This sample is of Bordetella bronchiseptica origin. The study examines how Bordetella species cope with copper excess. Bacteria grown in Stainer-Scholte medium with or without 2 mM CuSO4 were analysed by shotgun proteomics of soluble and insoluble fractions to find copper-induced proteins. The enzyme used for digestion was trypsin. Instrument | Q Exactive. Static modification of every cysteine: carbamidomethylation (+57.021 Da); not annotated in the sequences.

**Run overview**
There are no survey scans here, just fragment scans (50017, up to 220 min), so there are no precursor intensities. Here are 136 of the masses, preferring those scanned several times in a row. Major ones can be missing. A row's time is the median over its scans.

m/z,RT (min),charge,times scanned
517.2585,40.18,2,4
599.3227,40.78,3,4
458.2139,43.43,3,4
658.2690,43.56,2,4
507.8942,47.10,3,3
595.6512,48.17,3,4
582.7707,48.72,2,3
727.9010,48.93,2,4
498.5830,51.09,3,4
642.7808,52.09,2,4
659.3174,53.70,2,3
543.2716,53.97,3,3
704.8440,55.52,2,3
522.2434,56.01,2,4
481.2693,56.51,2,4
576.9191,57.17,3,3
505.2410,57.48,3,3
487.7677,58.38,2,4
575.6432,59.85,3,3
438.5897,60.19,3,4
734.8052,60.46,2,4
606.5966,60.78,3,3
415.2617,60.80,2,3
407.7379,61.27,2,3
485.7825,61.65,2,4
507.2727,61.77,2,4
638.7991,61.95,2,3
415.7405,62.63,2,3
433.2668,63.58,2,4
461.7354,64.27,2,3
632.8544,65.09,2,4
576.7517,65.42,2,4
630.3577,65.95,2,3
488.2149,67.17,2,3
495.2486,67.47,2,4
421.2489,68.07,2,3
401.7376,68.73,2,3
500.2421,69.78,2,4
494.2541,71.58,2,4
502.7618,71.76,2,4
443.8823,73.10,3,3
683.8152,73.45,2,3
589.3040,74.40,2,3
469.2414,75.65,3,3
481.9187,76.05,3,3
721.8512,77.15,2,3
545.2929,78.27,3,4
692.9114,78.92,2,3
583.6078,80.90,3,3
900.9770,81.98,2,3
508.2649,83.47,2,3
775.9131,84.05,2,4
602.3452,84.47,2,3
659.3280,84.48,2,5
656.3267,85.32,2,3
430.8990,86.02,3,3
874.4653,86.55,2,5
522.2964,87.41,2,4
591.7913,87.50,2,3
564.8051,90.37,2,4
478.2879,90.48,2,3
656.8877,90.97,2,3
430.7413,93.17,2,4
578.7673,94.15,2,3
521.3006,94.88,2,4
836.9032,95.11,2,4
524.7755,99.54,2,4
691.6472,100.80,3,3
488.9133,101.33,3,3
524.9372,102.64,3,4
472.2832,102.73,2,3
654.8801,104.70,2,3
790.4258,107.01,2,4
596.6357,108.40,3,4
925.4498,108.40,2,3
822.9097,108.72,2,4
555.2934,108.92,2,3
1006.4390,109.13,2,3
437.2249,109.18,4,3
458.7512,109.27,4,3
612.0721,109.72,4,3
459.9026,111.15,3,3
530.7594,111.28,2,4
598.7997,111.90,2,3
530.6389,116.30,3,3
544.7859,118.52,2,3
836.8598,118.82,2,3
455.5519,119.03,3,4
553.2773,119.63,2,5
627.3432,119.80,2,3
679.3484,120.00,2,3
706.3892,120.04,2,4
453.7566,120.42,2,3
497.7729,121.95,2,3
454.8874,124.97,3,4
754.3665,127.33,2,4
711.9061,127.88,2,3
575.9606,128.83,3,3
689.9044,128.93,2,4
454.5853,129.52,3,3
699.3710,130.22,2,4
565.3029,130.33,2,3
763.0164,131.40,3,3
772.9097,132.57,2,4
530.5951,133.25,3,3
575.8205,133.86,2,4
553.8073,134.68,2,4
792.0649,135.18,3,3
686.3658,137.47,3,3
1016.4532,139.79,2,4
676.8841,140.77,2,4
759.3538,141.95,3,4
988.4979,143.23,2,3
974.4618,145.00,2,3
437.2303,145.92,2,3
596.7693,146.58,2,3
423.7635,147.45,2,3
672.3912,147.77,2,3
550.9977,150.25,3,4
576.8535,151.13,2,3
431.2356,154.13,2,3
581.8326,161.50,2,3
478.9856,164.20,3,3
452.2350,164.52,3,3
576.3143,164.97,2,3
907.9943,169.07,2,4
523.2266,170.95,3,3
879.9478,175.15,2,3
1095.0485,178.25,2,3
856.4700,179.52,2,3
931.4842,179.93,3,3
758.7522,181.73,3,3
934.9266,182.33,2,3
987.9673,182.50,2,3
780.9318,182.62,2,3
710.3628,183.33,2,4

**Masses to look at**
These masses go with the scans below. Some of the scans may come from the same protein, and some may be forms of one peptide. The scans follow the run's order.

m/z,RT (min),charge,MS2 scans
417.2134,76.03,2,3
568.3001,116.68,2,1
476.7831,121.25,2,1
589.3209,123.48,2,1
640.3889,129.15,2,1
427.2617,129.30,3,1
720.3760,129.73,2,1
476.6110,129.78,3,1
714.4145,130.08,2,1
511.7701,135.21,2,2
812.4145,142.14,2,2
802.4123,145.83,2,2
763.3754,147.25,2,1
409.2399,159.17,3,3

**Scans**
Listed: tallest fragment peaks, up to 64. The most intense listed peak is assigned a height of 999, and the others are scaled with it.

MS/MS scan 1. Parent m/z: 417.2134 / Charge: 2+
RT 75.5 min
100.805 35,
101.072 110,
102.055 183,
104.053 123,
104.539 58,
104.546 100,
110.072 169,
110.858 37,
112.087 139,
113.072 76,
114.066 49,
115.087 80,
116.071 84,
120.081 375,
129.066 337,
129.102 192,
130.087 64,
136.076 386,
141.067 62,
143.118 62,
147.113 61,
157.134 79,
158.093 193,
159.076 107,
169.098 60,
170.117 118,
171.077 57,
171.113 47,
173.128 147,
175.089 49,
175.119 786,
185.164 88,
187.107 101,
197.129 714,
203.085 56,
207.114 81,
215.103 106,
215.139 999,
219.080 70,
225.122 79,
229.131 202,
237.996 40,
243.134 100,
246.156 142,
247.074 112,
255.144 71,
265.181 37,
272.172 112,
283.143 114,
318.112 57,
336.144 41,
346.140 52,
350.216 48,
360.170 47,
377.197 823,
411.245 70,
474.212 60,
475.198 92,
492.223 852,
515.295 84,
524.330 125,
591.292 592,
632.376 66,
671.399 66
Putative IDs:
1) EIVDMAR (high, 99%)
Interpreted peaks: a1 at 102.055, imm M at 104.053, imm R-NH3 at 112.087, y1-NH3 at 158.093, internal-MA-CO at 175.089, y1 at 175.119, internal-VD-CO at 187.107, internal-MA at 203.085, internal-VD at 215.103, a2 at 215.139, internal-DM-CO at 219.080, b2-H2O at 225.122, y2-NH3 at 229.131, b2 at 243.134, y2 at 246.156, internal-DM at 247.074, internal-DMA at 318.112, internal-VDM at 346.140, y3-NH3 at 360.170, y3 at 377.197, y4-H2O at 474.212, y4-NH3 at 475.198, y4 at 492.223, y5 at 591.292

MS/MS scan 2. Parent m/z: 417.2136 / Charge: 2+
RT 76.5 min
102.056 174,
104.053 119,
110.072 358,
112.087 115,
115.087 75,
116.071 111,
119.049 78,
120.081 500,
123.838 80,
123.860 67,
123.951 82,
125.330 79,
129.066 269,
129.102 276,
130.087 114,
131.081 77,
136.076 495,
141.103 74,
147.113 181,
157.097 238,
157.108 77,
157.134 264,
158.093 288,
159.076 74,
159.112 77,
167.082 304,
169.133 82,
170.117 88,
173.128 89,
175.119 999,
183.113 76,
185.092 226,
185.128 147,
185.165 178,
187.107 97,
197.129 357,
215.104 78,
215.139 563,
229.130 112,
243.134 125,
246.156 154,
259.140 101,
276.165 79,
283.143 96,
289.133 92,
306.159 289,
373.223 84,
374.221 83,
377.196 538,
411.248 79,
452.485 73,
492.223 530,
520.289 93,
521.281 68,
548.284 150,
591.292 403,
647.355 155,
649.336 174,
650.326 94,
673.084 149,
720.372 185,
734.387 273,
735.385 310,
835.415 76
The same precursor as scan 1. The peaks in common include scan 1's b2, y1, y2, y3, y4 and y5.
Putative IDs:
1) EIVDMAR (high, 98%)
Interpreted peaks: a1 at 102.056, imm M at 104.053, imm R-NH3 at 112.087, y1-H2O at 157.108, y1-NH3 at 158.093, y1 at 175.119, a2 at 215.139, y2-NH3 at 229.130, b2 at 243.134, y2 at 246.156, y3 at 377.196, y4 at 492.223, y5 at 591.292

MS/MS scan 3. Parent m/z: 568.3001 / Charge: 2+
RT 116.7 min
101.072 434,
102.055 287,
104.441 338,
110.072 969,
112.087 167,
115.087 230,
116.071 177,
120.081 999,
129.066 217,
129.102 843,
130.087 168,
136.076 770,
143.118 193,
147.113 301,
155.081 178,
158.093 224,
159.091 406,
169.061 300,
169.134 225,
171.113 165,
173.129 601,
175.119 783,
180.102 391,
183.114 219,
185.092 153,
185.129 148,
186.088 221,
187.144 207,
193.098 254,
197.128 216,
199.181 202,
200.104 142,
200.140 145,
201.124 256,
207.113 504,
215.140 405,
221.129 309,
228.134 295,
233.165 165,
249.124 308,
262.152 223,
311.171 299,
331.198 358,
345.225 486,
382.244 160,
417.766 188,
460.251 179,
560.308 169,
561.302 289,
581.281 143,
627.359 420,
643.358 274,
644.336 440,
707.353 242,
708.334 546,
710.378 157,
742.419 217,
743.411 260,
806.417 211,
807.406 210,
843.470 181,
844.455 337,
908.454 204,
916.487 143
Putative IDs:
1) TFIM[Oxidation]PGQAVR (fairly high, 90%)
Interpreted peaks: imm Q at 101.072, imm R-NH3 at 112.087, imm F at 120.081, y1-NH3 at 158.093, y1 at 175.119, a2 at 221.129, b2 at 249.124, y3 at 345.225, y6 at 627.359

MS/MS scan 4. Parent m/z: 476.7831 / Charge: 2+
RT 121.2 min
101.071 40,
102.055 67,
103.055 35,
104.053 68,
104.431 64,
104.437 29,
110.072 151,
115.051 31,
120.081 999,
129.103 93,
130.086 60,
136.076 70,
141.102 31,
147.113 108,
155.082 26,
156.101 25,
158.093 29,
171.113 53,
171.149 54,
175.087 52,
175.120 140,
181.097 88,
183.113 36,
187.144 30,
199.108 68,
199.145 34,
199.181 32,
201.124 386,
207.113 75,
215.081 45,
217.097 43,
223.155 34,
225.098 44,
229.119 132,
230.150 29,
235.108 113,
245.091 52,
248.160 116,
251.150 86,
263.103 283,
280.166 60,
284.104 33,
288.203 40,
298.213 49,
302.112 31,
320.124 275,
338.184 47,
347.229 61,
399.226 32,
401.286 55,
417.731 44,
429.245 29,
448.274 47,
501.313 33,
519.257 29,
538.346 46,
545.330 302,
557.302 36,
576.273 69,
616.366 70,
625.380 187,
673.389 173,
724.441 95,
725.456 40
Putative IDs:
1) DLVSHLIR (high, 99%)
Interpreted peaks: imm H at 110.072, y1-NH3 at 158.093, y1 at 175.120, a2 at 201.124, b2 at 229.119, y2 at 288.203, internal-SHL at 338.184, y3 at 401.286, y4 at 538.346, y5 at 625.380, y6 at 724.441

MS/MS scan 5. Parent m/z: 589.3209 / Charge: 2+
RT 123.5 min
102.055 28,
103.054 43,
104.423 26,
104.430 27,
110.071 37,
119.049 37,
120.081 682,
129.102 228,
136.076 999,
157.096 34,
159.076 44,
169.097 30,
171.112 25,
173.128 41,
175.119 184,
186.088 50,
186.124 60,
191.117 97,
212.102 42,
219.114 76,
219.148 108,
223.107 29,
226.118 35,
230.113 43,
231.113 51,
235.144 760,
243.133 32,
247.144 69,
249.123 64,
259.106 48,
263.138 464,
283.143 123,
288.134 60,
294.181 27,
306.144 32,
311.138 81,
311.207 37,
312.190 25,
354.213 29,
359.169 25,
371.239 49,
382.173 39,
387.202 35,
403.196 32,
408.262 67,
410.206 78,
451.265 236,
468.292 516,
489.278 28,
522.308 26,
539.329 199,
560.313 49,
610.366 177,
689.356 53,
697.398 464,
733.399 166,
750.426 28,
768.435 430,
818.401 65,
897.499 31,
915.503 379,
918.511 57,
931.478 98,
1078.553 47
Putative IDs:
1) VYFASAAPPVR (high, 99%)
Interpreted peaks: imm F at 120.081, imm Y at 136.076, internal-AS at 159.076, internal-AP at 169.097, y1 at 175.119, internal-FA-CO at 191.117, internal-ASA-H2O at 212.102, internal-FA at 219.114, internal-ASA at 230.113, a2 at 235.144, b2 at 263.138, internal-YF-CO at 283.143, internal-FAS-H2O at 288.134, internal-PPV at 294.181, internal-FAS at 306.144, internal-YF at 311.138, y3-NH3 at 354.213, y3 at 371.239, internal-YFA at 382.173, b3 at 410.206, y4-NH3 at 451.265, y4 at 468.292, y5-NH3 at 522.308, y5 at 539.329, y6 at 610.366, y7 at 697.398, y8-H2O at 750.426, y8 at 768.435, y9-H2O at 897.499, y9 at 915.503

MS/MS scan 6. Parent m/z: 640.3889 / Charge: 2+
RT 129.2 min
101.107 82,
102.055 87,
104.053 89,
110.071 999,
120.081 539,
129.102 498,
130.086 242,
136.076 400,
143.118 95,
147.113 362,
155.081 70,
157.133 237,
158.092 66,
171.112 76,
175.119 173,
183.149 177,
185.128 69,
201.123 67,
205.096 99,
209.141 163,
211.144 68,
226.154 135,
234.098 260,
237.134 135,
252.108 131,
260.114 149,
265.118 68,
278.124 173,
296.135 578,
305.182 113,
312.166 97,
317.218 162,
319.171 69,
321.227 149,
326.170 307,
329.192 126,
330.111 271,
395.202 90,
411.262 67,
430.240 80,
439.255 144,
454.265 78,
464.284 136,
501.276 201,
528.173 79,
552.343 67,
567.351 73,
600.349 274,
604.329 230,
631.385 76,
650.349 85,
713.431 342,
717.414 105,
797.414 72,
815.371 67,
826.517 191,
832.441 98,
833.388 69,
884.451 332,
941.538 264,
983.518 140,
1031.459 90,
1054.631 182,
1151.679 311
Putative IDs:
1) KPLDILVATPGR (high, 99%)
Interpreted peaks: a1 at 101.107, y1-NH3 at 158.092, y1 at 175.119, b2 at 226.154, y3-NH3 at 312.166, b3-H2O at 321.227, internal-PLD at 326.170, y3 at 329.192, y4 at 430.240, internal-PLDI at 439.255, b4 at 454.265, y5 at 501.276, internal-PLDIL at 552.343, b5 at 567.351, y6 at 600.349, p-H2O 2+ at 631.385, y7 at 713.431, y8 at 826.517, y9 at 941.538, y10 at 1054.631, y11 at 1151.679
Probable second peptide in the scan: GTHVSFGEFGLK (2+, m/z 639.83): y1 at 147.113, b3 at 296.135, y3 at 317.218, b4 at 395.202, y4 at 464.284, y6 at 650.349, y7 at 797.414, b8 at 815.371, y8 at 884.451, y9 at 983.518

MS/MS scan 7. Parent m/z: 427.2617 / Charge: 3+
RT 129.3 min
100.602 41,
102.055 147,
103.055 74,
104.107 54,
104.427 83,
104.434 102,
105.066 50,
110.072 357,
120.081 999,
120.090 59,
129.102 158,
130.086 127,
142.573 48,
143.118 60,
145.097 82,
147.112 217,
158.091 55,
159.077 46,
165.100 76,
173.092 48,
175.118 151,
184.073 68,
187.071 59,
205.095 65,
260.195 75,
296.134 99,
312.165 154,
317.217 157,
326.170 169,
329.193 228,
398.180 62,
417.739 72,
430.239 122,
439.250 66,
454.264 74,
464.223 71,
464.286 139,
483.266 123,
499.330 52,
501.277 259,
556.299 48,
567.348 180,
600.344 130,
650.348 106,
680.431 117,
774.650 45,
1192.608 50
Same neutral mass as scan 6, at another charge and at about the same time. Shared peaks include that scan's b4, b5, y1, y3, y4, y5 and y6.
Putative IDs:
1) KPLDILVATPGR (high, 99%)
Interpreted peaks: b2-NH3 2+ at 105.066, y1-NH3 at 158.091, y3 2+ at 165.100, y1 at 175.118, y3-NH3 at 312.165, internal-PLD at 326.170, y3 at 329.193, y4 at 430.239, internal-PLDI at 439.250, b4 at 454.264, y5-H2O at 483.266, y5 at 501.277, b5 at 567.348, y6 at 600.344, b6 at 680.431
Probable second peptide in the scan: GTHVSFGEFGLK (3+, m/z 426.89): y1 at 147.112, b2 at 159.077, y2 at 260.195, b3 at 296.134, y3 at 317.217, y4 at 464.286, y6 at 650.348

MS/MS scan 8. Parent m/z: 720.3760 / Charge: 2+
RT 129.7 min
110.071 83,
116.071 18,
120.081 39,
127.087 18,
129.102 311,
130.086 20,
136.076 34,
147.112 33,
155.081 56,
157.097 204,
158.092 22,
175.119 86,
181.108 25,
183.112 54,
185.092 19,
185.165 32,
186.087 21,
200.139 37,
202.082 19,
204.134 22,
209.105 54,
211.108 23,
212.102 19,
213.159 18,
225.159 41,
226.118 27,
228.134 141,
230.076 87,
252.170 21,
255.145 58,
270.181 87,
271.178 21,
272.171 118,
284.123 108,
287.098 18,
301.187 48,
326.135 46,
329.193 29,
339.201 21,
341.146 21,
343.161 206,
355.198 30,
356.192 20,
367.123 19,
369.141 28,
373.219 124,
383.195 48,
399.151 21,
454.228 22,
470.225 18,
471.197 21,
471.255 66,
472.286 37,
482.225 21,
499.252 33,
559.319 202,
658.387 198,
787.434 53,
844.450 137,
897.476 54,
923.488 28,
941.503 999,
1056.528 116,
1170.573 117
Putative IDs:
1) GVLNDPGEVSVTPR (high, 99%)
Interpreted peaks: internal-PG-CO at 127.087, a2 at 129.102, internal-PG at 155.081, b2 at 157.097, y1-NH3 at 158.092, y1 at 175.119, internal-VL-CO at 185.165, internal-LN-CO at 200.139, internal-ND-CO at 202.082, internal-VL at 213.159, internal-LN at 228.134, internal-ND at 230.076, b3-H2O at 252.170, y2-NH3 at 255.145, b3 at 270.181, y2 at 272.171, internal-PGE at 284.123, internal-LND at 343.161, y3-NH3 at 356.192, y3 at 373.219, internal-PGEV at 383.195, internal-DPGE at 399.151, internal-PGEVS at 470.225, y9 2+ at 471.255, y4 at 472.286, b5-NH3 at 482.225, b5 at 499.252, y5 at 559.319, y6 at 658.387, y7 at 787.434, y8 at 844.450, y9-H2O at 923.488, y9 at 941.503, y10 at 1056.528, y11 at 1170.573

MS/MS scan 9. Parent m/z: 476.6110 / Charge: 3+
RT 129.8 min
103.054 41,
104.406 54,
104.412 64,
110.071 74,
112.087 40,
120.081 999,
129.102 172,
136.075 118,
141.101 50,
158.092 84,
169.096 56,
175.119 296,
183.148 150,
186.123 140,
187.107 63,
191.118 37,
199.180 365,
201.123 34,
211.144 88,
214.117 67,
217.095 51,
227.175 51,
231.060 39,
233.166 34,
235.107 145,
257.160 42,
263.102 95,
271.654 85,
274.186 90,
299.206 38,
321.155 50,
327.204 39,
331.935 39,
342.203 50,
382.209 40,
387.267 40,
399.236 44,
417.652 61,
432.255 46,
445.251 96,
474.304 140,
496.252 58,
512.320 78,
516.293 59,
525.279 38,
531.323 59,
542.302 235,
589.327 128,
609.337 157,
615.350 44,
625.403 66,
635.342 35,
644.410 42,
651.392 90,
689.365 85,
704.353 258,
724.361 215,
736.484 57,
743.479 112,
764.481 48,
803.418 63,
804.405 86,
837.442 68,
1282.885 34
Putative IDs:
1) GKNVLLVDDSIVR (high, 99%)
Interpreted peaks: imm R-NH3 at 112.087, y1-NH3 at 158.092, b2-NH3 at 169.096, y1 at 175.119, b2 at 186.123, b4-H2O 2+ at 191.118, y2-NH3 at 257.160, y2 at 274.186, internal-NVL at 327.204, b4-NH3 at 382.209, y3 at 387.267, b4 at 399.236, y4 at 474.304, b5 at 512.320, y5 at 589.327, b6 at 625.403, y6 at 704.353, y7 at 803.418
Probable second peptide in the scan: LIDLGTYR (2+, m/z 475.77): b2 at 227.175, b3 at 342.203, y4 at 496.252, y5 at 609.337, y6 at 724.361, y7 at 837.442

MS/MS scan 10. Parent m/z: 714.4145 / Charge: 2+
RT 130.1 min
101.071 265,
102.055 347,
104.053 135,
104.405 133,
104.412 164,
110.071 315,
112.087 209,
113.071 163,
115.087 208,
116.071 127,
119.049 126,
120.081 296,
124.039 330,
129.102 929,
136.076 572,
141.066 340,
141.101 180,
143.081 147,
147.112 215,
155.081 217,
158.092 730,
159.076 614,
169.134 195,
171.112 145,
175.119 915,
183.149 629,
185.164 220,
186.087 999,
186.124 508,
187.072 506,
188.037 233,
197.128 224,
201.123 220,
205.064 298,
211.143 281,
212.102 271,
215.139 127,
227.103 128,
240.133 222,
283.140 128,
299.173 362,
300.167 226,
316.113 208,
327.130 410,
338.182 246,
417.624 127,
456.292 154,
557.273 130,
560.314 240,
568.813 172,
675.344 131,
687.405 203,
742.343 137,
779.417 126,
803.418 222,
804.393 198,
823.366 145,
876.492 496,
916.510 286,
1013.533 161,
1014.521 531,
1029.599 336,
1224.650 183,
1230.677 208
The same neutral mass as scan 9, in a different charge state and at about the same time. The peaks in common include that scan's b2, y1 and y7.
Putative IDs:
1) GKNVLLVDDSIVR (high, 99%)
Interpreted peaks: imm R-NH3 at 112.087, y1-NH3 at 158.092, y1 at 175.119, b2 at 186.124, b3-NH3 at 283.140, b3 at 300.167, y4-H2O at 456.292, b11-H2O 2+ at 568.813, y7 at 803.418, y8 at 916.510, y9 at 1029.599

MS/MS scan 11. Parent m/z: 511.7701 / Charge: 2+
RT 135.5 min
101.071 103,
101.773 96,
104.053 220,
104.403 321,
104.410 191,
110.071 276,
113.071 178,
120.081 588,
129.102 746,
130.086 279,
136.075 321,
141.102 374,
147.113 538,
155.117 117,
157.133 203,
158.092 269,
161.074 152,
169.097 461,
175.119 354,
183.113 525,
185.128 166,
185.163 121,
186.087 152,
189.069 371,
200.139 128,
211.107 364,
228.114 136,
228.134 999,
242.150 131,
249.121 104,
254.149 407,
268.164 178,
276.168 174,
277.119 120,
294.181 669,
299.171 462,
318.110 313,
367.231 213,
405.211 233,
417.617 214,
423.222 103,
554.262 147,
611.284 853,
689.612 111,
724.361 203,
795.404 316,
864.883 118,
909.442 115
Putative IDs:
1) LNAIGMEFK (high, 99%)
Interpreted peaks: imm M at 104.053, imm F at 120.081, y1-H2O at 129.102, y1-NH3 at 130.086, y1 at 147.113, internal-AI-CO at 157.133, internal-NA-CO at 158.092, internal-GM-CO at 161.074, internal-AI at 185.128, internal-NA at 186.087, internal-GM at 189.069, a2 at 200.139, b2-NH3 at 211.107, b2 at 228.134, internal-AIG at 242.150, internal-EF-CO at 249.121, y2-H2O at 276.168, internal-EF at 277.119, y2 at 294.181, b3 at 299.171, internal-GME at 318.110, y3-H2O at 405.211, y3 at 423.222, y4 at 554.262, y5 at 611.284, y6 at 724.361, y7 at 795.404, y8 at 909.442

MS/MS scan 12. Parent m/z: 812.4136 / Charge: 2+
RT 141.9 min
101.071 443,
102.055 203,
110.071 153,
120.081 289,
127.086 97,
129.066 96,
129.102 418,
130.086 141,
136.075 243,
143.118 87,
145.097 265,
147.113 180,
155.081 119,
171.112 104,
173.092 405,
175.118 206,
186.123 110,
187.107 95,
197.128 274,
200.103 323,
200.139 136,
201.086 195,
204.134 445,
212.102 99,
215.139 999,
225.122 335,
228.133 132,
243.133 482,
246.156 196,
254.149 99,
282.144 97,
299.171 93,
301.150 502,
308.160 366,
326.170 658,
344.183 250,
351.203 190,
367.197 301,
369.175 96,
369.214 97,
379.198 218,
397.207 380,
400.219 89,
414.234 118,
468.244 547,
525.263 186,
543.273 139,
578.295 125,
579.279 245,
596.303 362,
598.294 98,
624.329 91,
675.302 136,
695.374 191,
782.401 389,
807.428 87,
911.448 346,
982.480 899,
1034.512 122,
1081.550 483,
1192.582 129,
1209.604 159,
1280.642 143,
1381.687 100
Putative IDs:
1) ELTAQVAESVQTYGK (high, 99%)
Interpreted peaks: imm Q at 101.071, a1 at 102.055, y1-H2O at 129.102, y1-NH3 at 130.086, imm Y at 136.075, internal-VA-CO at 143.118, internal-TA-CO at 145.097, y1 at 147.113, internal-TA-H2O at 155.081, internal-VA at 171.112, internal-TA at 173.092, y2-H2O at 186.123, y2-NH3 at 187.107, internal-AQ at 200.103, internal-QV-CO at 200.139, internal-AE at 201.086, y2 at 204.134, a2 at 215.139, b2-H2O at 225.122, internal-QV at 228.133, b2 at 243.133, internal-AQV at 299.171, internal-TAQ at 301.150, b3-H2O at 326.170, b3 at 344.183, y3 at 367.197, b4-H2O at 397.207, internal-TAQV at 400.219, internal-LTAQ at 414.234, y4 at 468.244, b5-H2O at 525.263, b5 at 543.273, y5-H2O at 578.295, y5-NH3 at 579.279, y5 at 596.303, b6-H2O at 624.329, y6 at 695.374, y7 at 782.401, y8 at 911.448, y9 at 982.480, y10 at 1081.550, y11-NH3 at 1192.582, y11 at 1209.604, y12 at 1280.642, y13 at 1381.687

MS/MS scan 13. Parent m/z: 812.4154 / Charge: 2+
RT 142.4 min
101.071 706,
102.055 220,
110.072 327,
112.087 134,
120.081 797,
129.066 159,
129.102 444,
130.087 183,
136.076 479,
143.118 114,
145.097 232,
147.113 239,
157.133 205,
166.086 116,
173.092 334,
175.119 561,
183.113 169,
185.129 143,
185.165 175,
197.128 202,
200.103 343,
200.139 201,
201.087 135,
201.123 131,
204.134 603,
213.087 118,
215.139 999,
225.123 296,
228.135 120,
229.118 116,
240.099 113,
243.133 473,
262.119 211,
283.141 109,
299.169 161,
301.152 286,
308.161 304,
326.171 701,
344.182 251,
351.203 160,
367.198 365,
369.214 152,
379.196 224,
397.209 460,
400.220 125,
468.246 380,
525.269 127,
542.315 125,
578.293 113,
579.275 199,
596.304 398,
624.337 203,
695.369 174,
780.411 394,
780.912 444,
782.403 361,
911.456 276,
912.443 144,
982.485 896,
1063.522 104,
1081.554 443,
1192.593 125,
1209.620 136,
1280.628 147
The same precursor as scan 12. Shared peaks include that scan's y4, y5, y6, y7, y8, y9, y10 and y11.
Putative IDs:
1) ELTAQVAESVQTYGK (high, 99%)
Interpreted peaks: imm Q at 101.071, a1 at 102.055, y1-H2O at 129.102, y1-NH3 at 130.087, imm Y at 136.076, internal-TA-CO at 145.097, y1 at 147.113, internal-TA at 173.092, internal-AQ at 200.103, internal-QV-CO at 200.139, internal-AE at 201.087, y2 at 204.134, a2 at 215.139, b2-H2O at 225.123, internal-QV at 228.135, b2 at 243.133, internal-TAQ-H2O at 283.141, internal-AQV at 299.169, internal-TAQ at 301.152, b3-H2O at 326.171, b3 at 344.182, y3 at 367.198, b4-H2O at 397.209, internal-TAQV at 400.220, y4 at 468.246, b5-H2O at 525.269, y5-H2O at 578.293, y5-NH3 at 579.275, y5 at 596.304, b6-H2O at 624.337, y6 at 695.369, y7 at 782.403, y8 at 911.456, y9 at 982.485, y10 at 1081.554, y11-NH3 at 1192.593, y11 at 1209.620

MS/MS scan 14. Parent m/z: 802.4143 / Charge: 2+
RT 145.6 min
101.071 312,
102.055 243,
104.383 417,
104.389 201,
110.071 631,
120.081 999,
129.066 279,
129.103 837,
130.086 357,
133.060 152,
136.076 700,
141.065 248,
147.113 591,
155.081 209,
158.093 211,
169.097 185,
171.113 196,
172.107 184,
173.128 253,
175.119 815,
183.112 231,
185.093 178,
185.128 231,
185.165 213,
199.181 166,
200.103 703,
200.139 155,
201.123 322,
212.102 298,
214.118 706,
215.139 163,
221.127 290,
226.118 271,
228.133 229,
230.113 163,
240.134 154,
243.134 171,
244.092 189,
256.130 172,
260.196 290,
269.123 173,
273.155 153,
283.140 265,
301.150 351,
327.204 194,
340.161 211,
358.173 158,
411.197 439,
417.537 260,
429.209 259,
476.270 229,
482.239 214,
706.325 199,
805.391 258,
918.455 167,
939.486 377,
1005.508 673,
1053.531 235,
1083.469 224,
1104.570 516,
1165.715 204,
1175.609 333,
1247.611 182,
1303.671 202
Putative IDs:
1) AGATGAAVSLVDDSEIK (high, 99%)
Interpreted peaks: a2 at 101.071, imm E at 102.055, b2 at 129.066, y1-H2O at 129.103, y1-NH3 at 130.086, y1 at 147.113, a3 at 172.107, b3 at 200.103, internal-GAT-H2O at 212.102, internal-GAT at 230.113, y2 at 260.196, a4 at 273.155, b4-H2O at 283.140, b4 at 301.150, b5-H2O at 340.161, b5 at 358.173, b6-H2O at 411.197, b6 at 429.209, y4 at 476.270, b7-H2O at 482.239, y6 at 706.325, y7 at 805.391, y9 at 1005.508, y10 at 1104.570, y11 at 1175.609, y13 at 1303.671

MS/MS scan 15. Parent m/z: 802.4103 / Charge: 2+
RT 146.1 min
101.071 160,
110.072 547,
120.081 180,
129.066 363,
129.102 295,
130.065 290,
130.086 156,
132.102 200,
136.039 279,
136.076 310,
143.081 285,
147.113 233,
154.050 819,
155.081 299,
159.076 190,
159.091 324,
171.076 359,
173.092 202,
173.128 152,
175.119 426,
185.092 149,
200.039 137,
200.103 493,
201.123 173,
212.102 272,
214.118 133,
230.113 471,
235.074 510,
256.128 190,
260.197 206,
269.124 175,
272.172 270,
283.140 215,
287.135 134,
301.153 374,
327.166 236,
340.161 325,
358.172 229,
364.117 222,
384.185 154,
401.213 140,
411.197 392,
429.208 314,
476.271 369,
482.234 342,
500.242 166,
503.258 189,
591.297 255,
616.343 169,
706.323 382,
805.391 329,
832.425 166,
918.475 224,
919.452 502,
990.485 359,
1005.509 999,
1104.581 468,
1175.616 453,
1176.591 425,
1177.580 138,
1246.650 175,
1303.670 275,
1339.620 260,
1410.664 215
Same precursor as scan 14. Recurring here: that scan's y2, y4, y6, y7, y9, y10, y11 and y13.
Putative IDs:
1) AGATGAAVSLVDDSEIK (high, 99%)
Interpreted peaks: a2 at 101.071, b2 at 129.066, y1-H2O at 129.102, y1-NH3 at 130.086, internal-AA at 143.081, y1 at 147.113, internal-AT-H2O at 155.081, internal-TG at 159.076, internal-AT at 173.092, internal-SL-CO at 173.128, b3 at 200.103, internal-SL at 201.123, internal-GAT-H2O at 212.102, internal-GAT at 230.113, y2 at 260.197, b4-H2O at 283.140, internal-GATG at 287.135, b4 at 301.153, b5-H2O at 340.161, b5 at 358.172, a6 at 401.213, b6-H2O at 411.197, b6 at 429.208, y4 at 476.271, b7-H2O at 482.234, b7 at 500.242, y9 2+ at 503.258, y5 at 591.297, y6 at 706.323, y7 at 805.391, y8 at 918.475, y9 at 1005.509, y10 at 1104.581, y11 at 1175.616, y12 at 1246.650, y13 at 1303.670
Probable second peptide in the scan: SM[Oxidation]EAVCYHAYWASSELAQER (3+, m/z 802.02): y1 at 175.119, b2 at 235.074, b3 at 364.117, y5 at 616.343, y8 at 919.452, y9 at 990.485, y11 at 1339.620, y12 at 1410.664

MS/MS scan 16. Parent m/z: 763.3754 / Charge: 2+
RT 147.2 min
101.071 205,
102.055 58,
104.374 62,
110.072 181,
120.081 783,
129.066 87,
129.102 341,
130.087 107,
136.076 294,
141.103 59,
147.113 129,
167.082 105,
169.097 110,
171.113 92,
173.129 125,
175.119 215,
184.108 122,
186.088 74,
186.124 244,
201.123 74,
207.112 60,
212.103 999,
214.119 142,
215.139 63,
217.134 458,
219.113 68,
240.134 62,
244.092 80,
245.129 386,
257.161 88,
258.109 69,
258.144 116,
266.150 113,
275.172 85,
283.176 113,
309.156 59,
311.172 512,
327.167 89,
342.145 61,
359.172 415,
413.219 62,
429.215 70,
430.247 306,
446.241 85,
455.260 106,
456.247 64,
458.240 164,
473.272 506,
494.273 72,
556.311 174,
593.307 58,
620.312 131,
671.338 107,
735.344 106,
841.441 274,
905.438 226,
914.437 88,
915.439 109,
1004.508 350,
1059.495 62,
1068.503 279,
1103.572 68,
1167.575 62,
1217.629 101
Putative IDs:
1) FPNVYGIDM[Oxidation]PTQK (high, 99%)
Interpreted peaks: imm Q at 101.071, imm F at 120.081, y1-H2O at 129.102, y1-NH3 at 130.087, imm Y at 136.076, y1 at 147.113, internal-GI at 171.113, internal-PN-CO at 184.108, internal-NV-CO at 186.124, internal-PN at 212.103, internal-NV at 214.119, a2 at 217.134, b2 at 245.129, y2-H2O at 257.161, y2-NH3 at 258.144, y2 at 275.172, internal-PTQ-H2O at 309.156, internal-PNV at 311.172, internal-PTQ at 327.167, b3-NH3 at 342.145, b3 at 359.172, a4 at 430.247, y4-H2O at 455.260, y4-NH3 at 456.247, b4 at 458.240, y4 at 473.272, y5-CH4SO at 556.311, y5 at 620.312, y6-CH4SO at 671.338, y8-CH4SO at 841.441, y8 at 905.438, y9-CH4SO at 1004.508, y9 at 1068.503, y10-CH4SO at 1103.572, y10 at 1167.575

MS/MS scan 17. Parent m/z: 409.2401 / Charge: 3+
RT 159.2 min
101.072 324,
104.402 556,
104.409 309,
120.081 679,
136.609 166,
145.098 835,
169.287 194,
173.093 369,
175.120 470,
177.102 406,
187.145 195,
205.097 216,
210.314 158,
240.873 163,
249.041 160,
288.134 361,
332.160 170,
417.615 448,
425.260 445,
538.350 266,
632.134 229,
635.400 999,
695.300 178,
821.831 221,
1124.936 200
Putative IDs:
1) TAGFTLPILHR (high, 99%)
Interpreted peaks: imm F at 120.081, a2 at 145.098, b2 at 173.093, y1 at 175.120, internal-GF-CO at 177.102, internal-GF at 205.097, y3 at 425.260, y4 at 538.350, y5 at 635.400

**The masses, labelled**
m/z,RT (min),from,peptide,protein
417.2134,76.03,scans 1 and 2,EIVDMAR,purF
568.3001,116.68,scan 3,TFIM[Oxidation]PGQAVR,purF
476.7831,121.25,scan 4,DLVSHLIR,DEAD/DEAH box helicase (A0ABR4RLU1)
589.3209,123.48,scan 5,VYFASAAPPVR,purF
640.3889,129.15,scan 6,KPLDILVATPGR,DEAD/DEAH box helicase (A0ABR4RLU1)
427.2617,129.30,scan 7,KPLDILVATPGR,DEAD/DEAH box helicase (A0ABR4RLU1)
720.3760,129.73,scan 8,GVLNDPGEVSVTPR,DEAD/DEAH box helicase (A0ABR4RLU1)
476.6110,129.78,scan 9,GKNVLLVDDSIVR,purF
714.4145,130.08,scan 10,GKNVLLVDDSIVR,purF
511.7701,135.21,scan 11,LNAIGMEFK,purF
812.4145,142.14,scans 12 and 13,ELTAQVAESVQTYGK,DEAD/DEAH box helicase (A0ABR4RLU1)
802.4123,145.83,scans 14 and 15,AGATGAAVSLVDDSEIK,DEAD/DEAH box helicase (A0ABR4RLU1)
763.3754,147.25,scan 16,FPNVYGIDM[Oxidation]PTQK,purF
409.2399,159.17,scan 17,TAGFTLPILHR,DEAD/DEAH box helicase (A0ABR4RLU1)

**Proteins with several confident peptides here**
- Scans 1, 2, 3, 5, 9, 10, 11 and 16: 6 peptides of Amidophosphoribosyltransferase (purF, A0ABR4RI67). These scans cover residues 334-343, 351-372, 378-384 and 391-414 of its 506 residues.
- Scans 4, 6, 7, 8, 12, 13, 14, 15 and 17: 6 peptides of DEAD/DEAH box helicase (L490_4744, A0ABR4RLU1). These scans cover residues 56-66, 90-104, 128-139, 204-217, 238-245 and 343-359 of its 427 residues.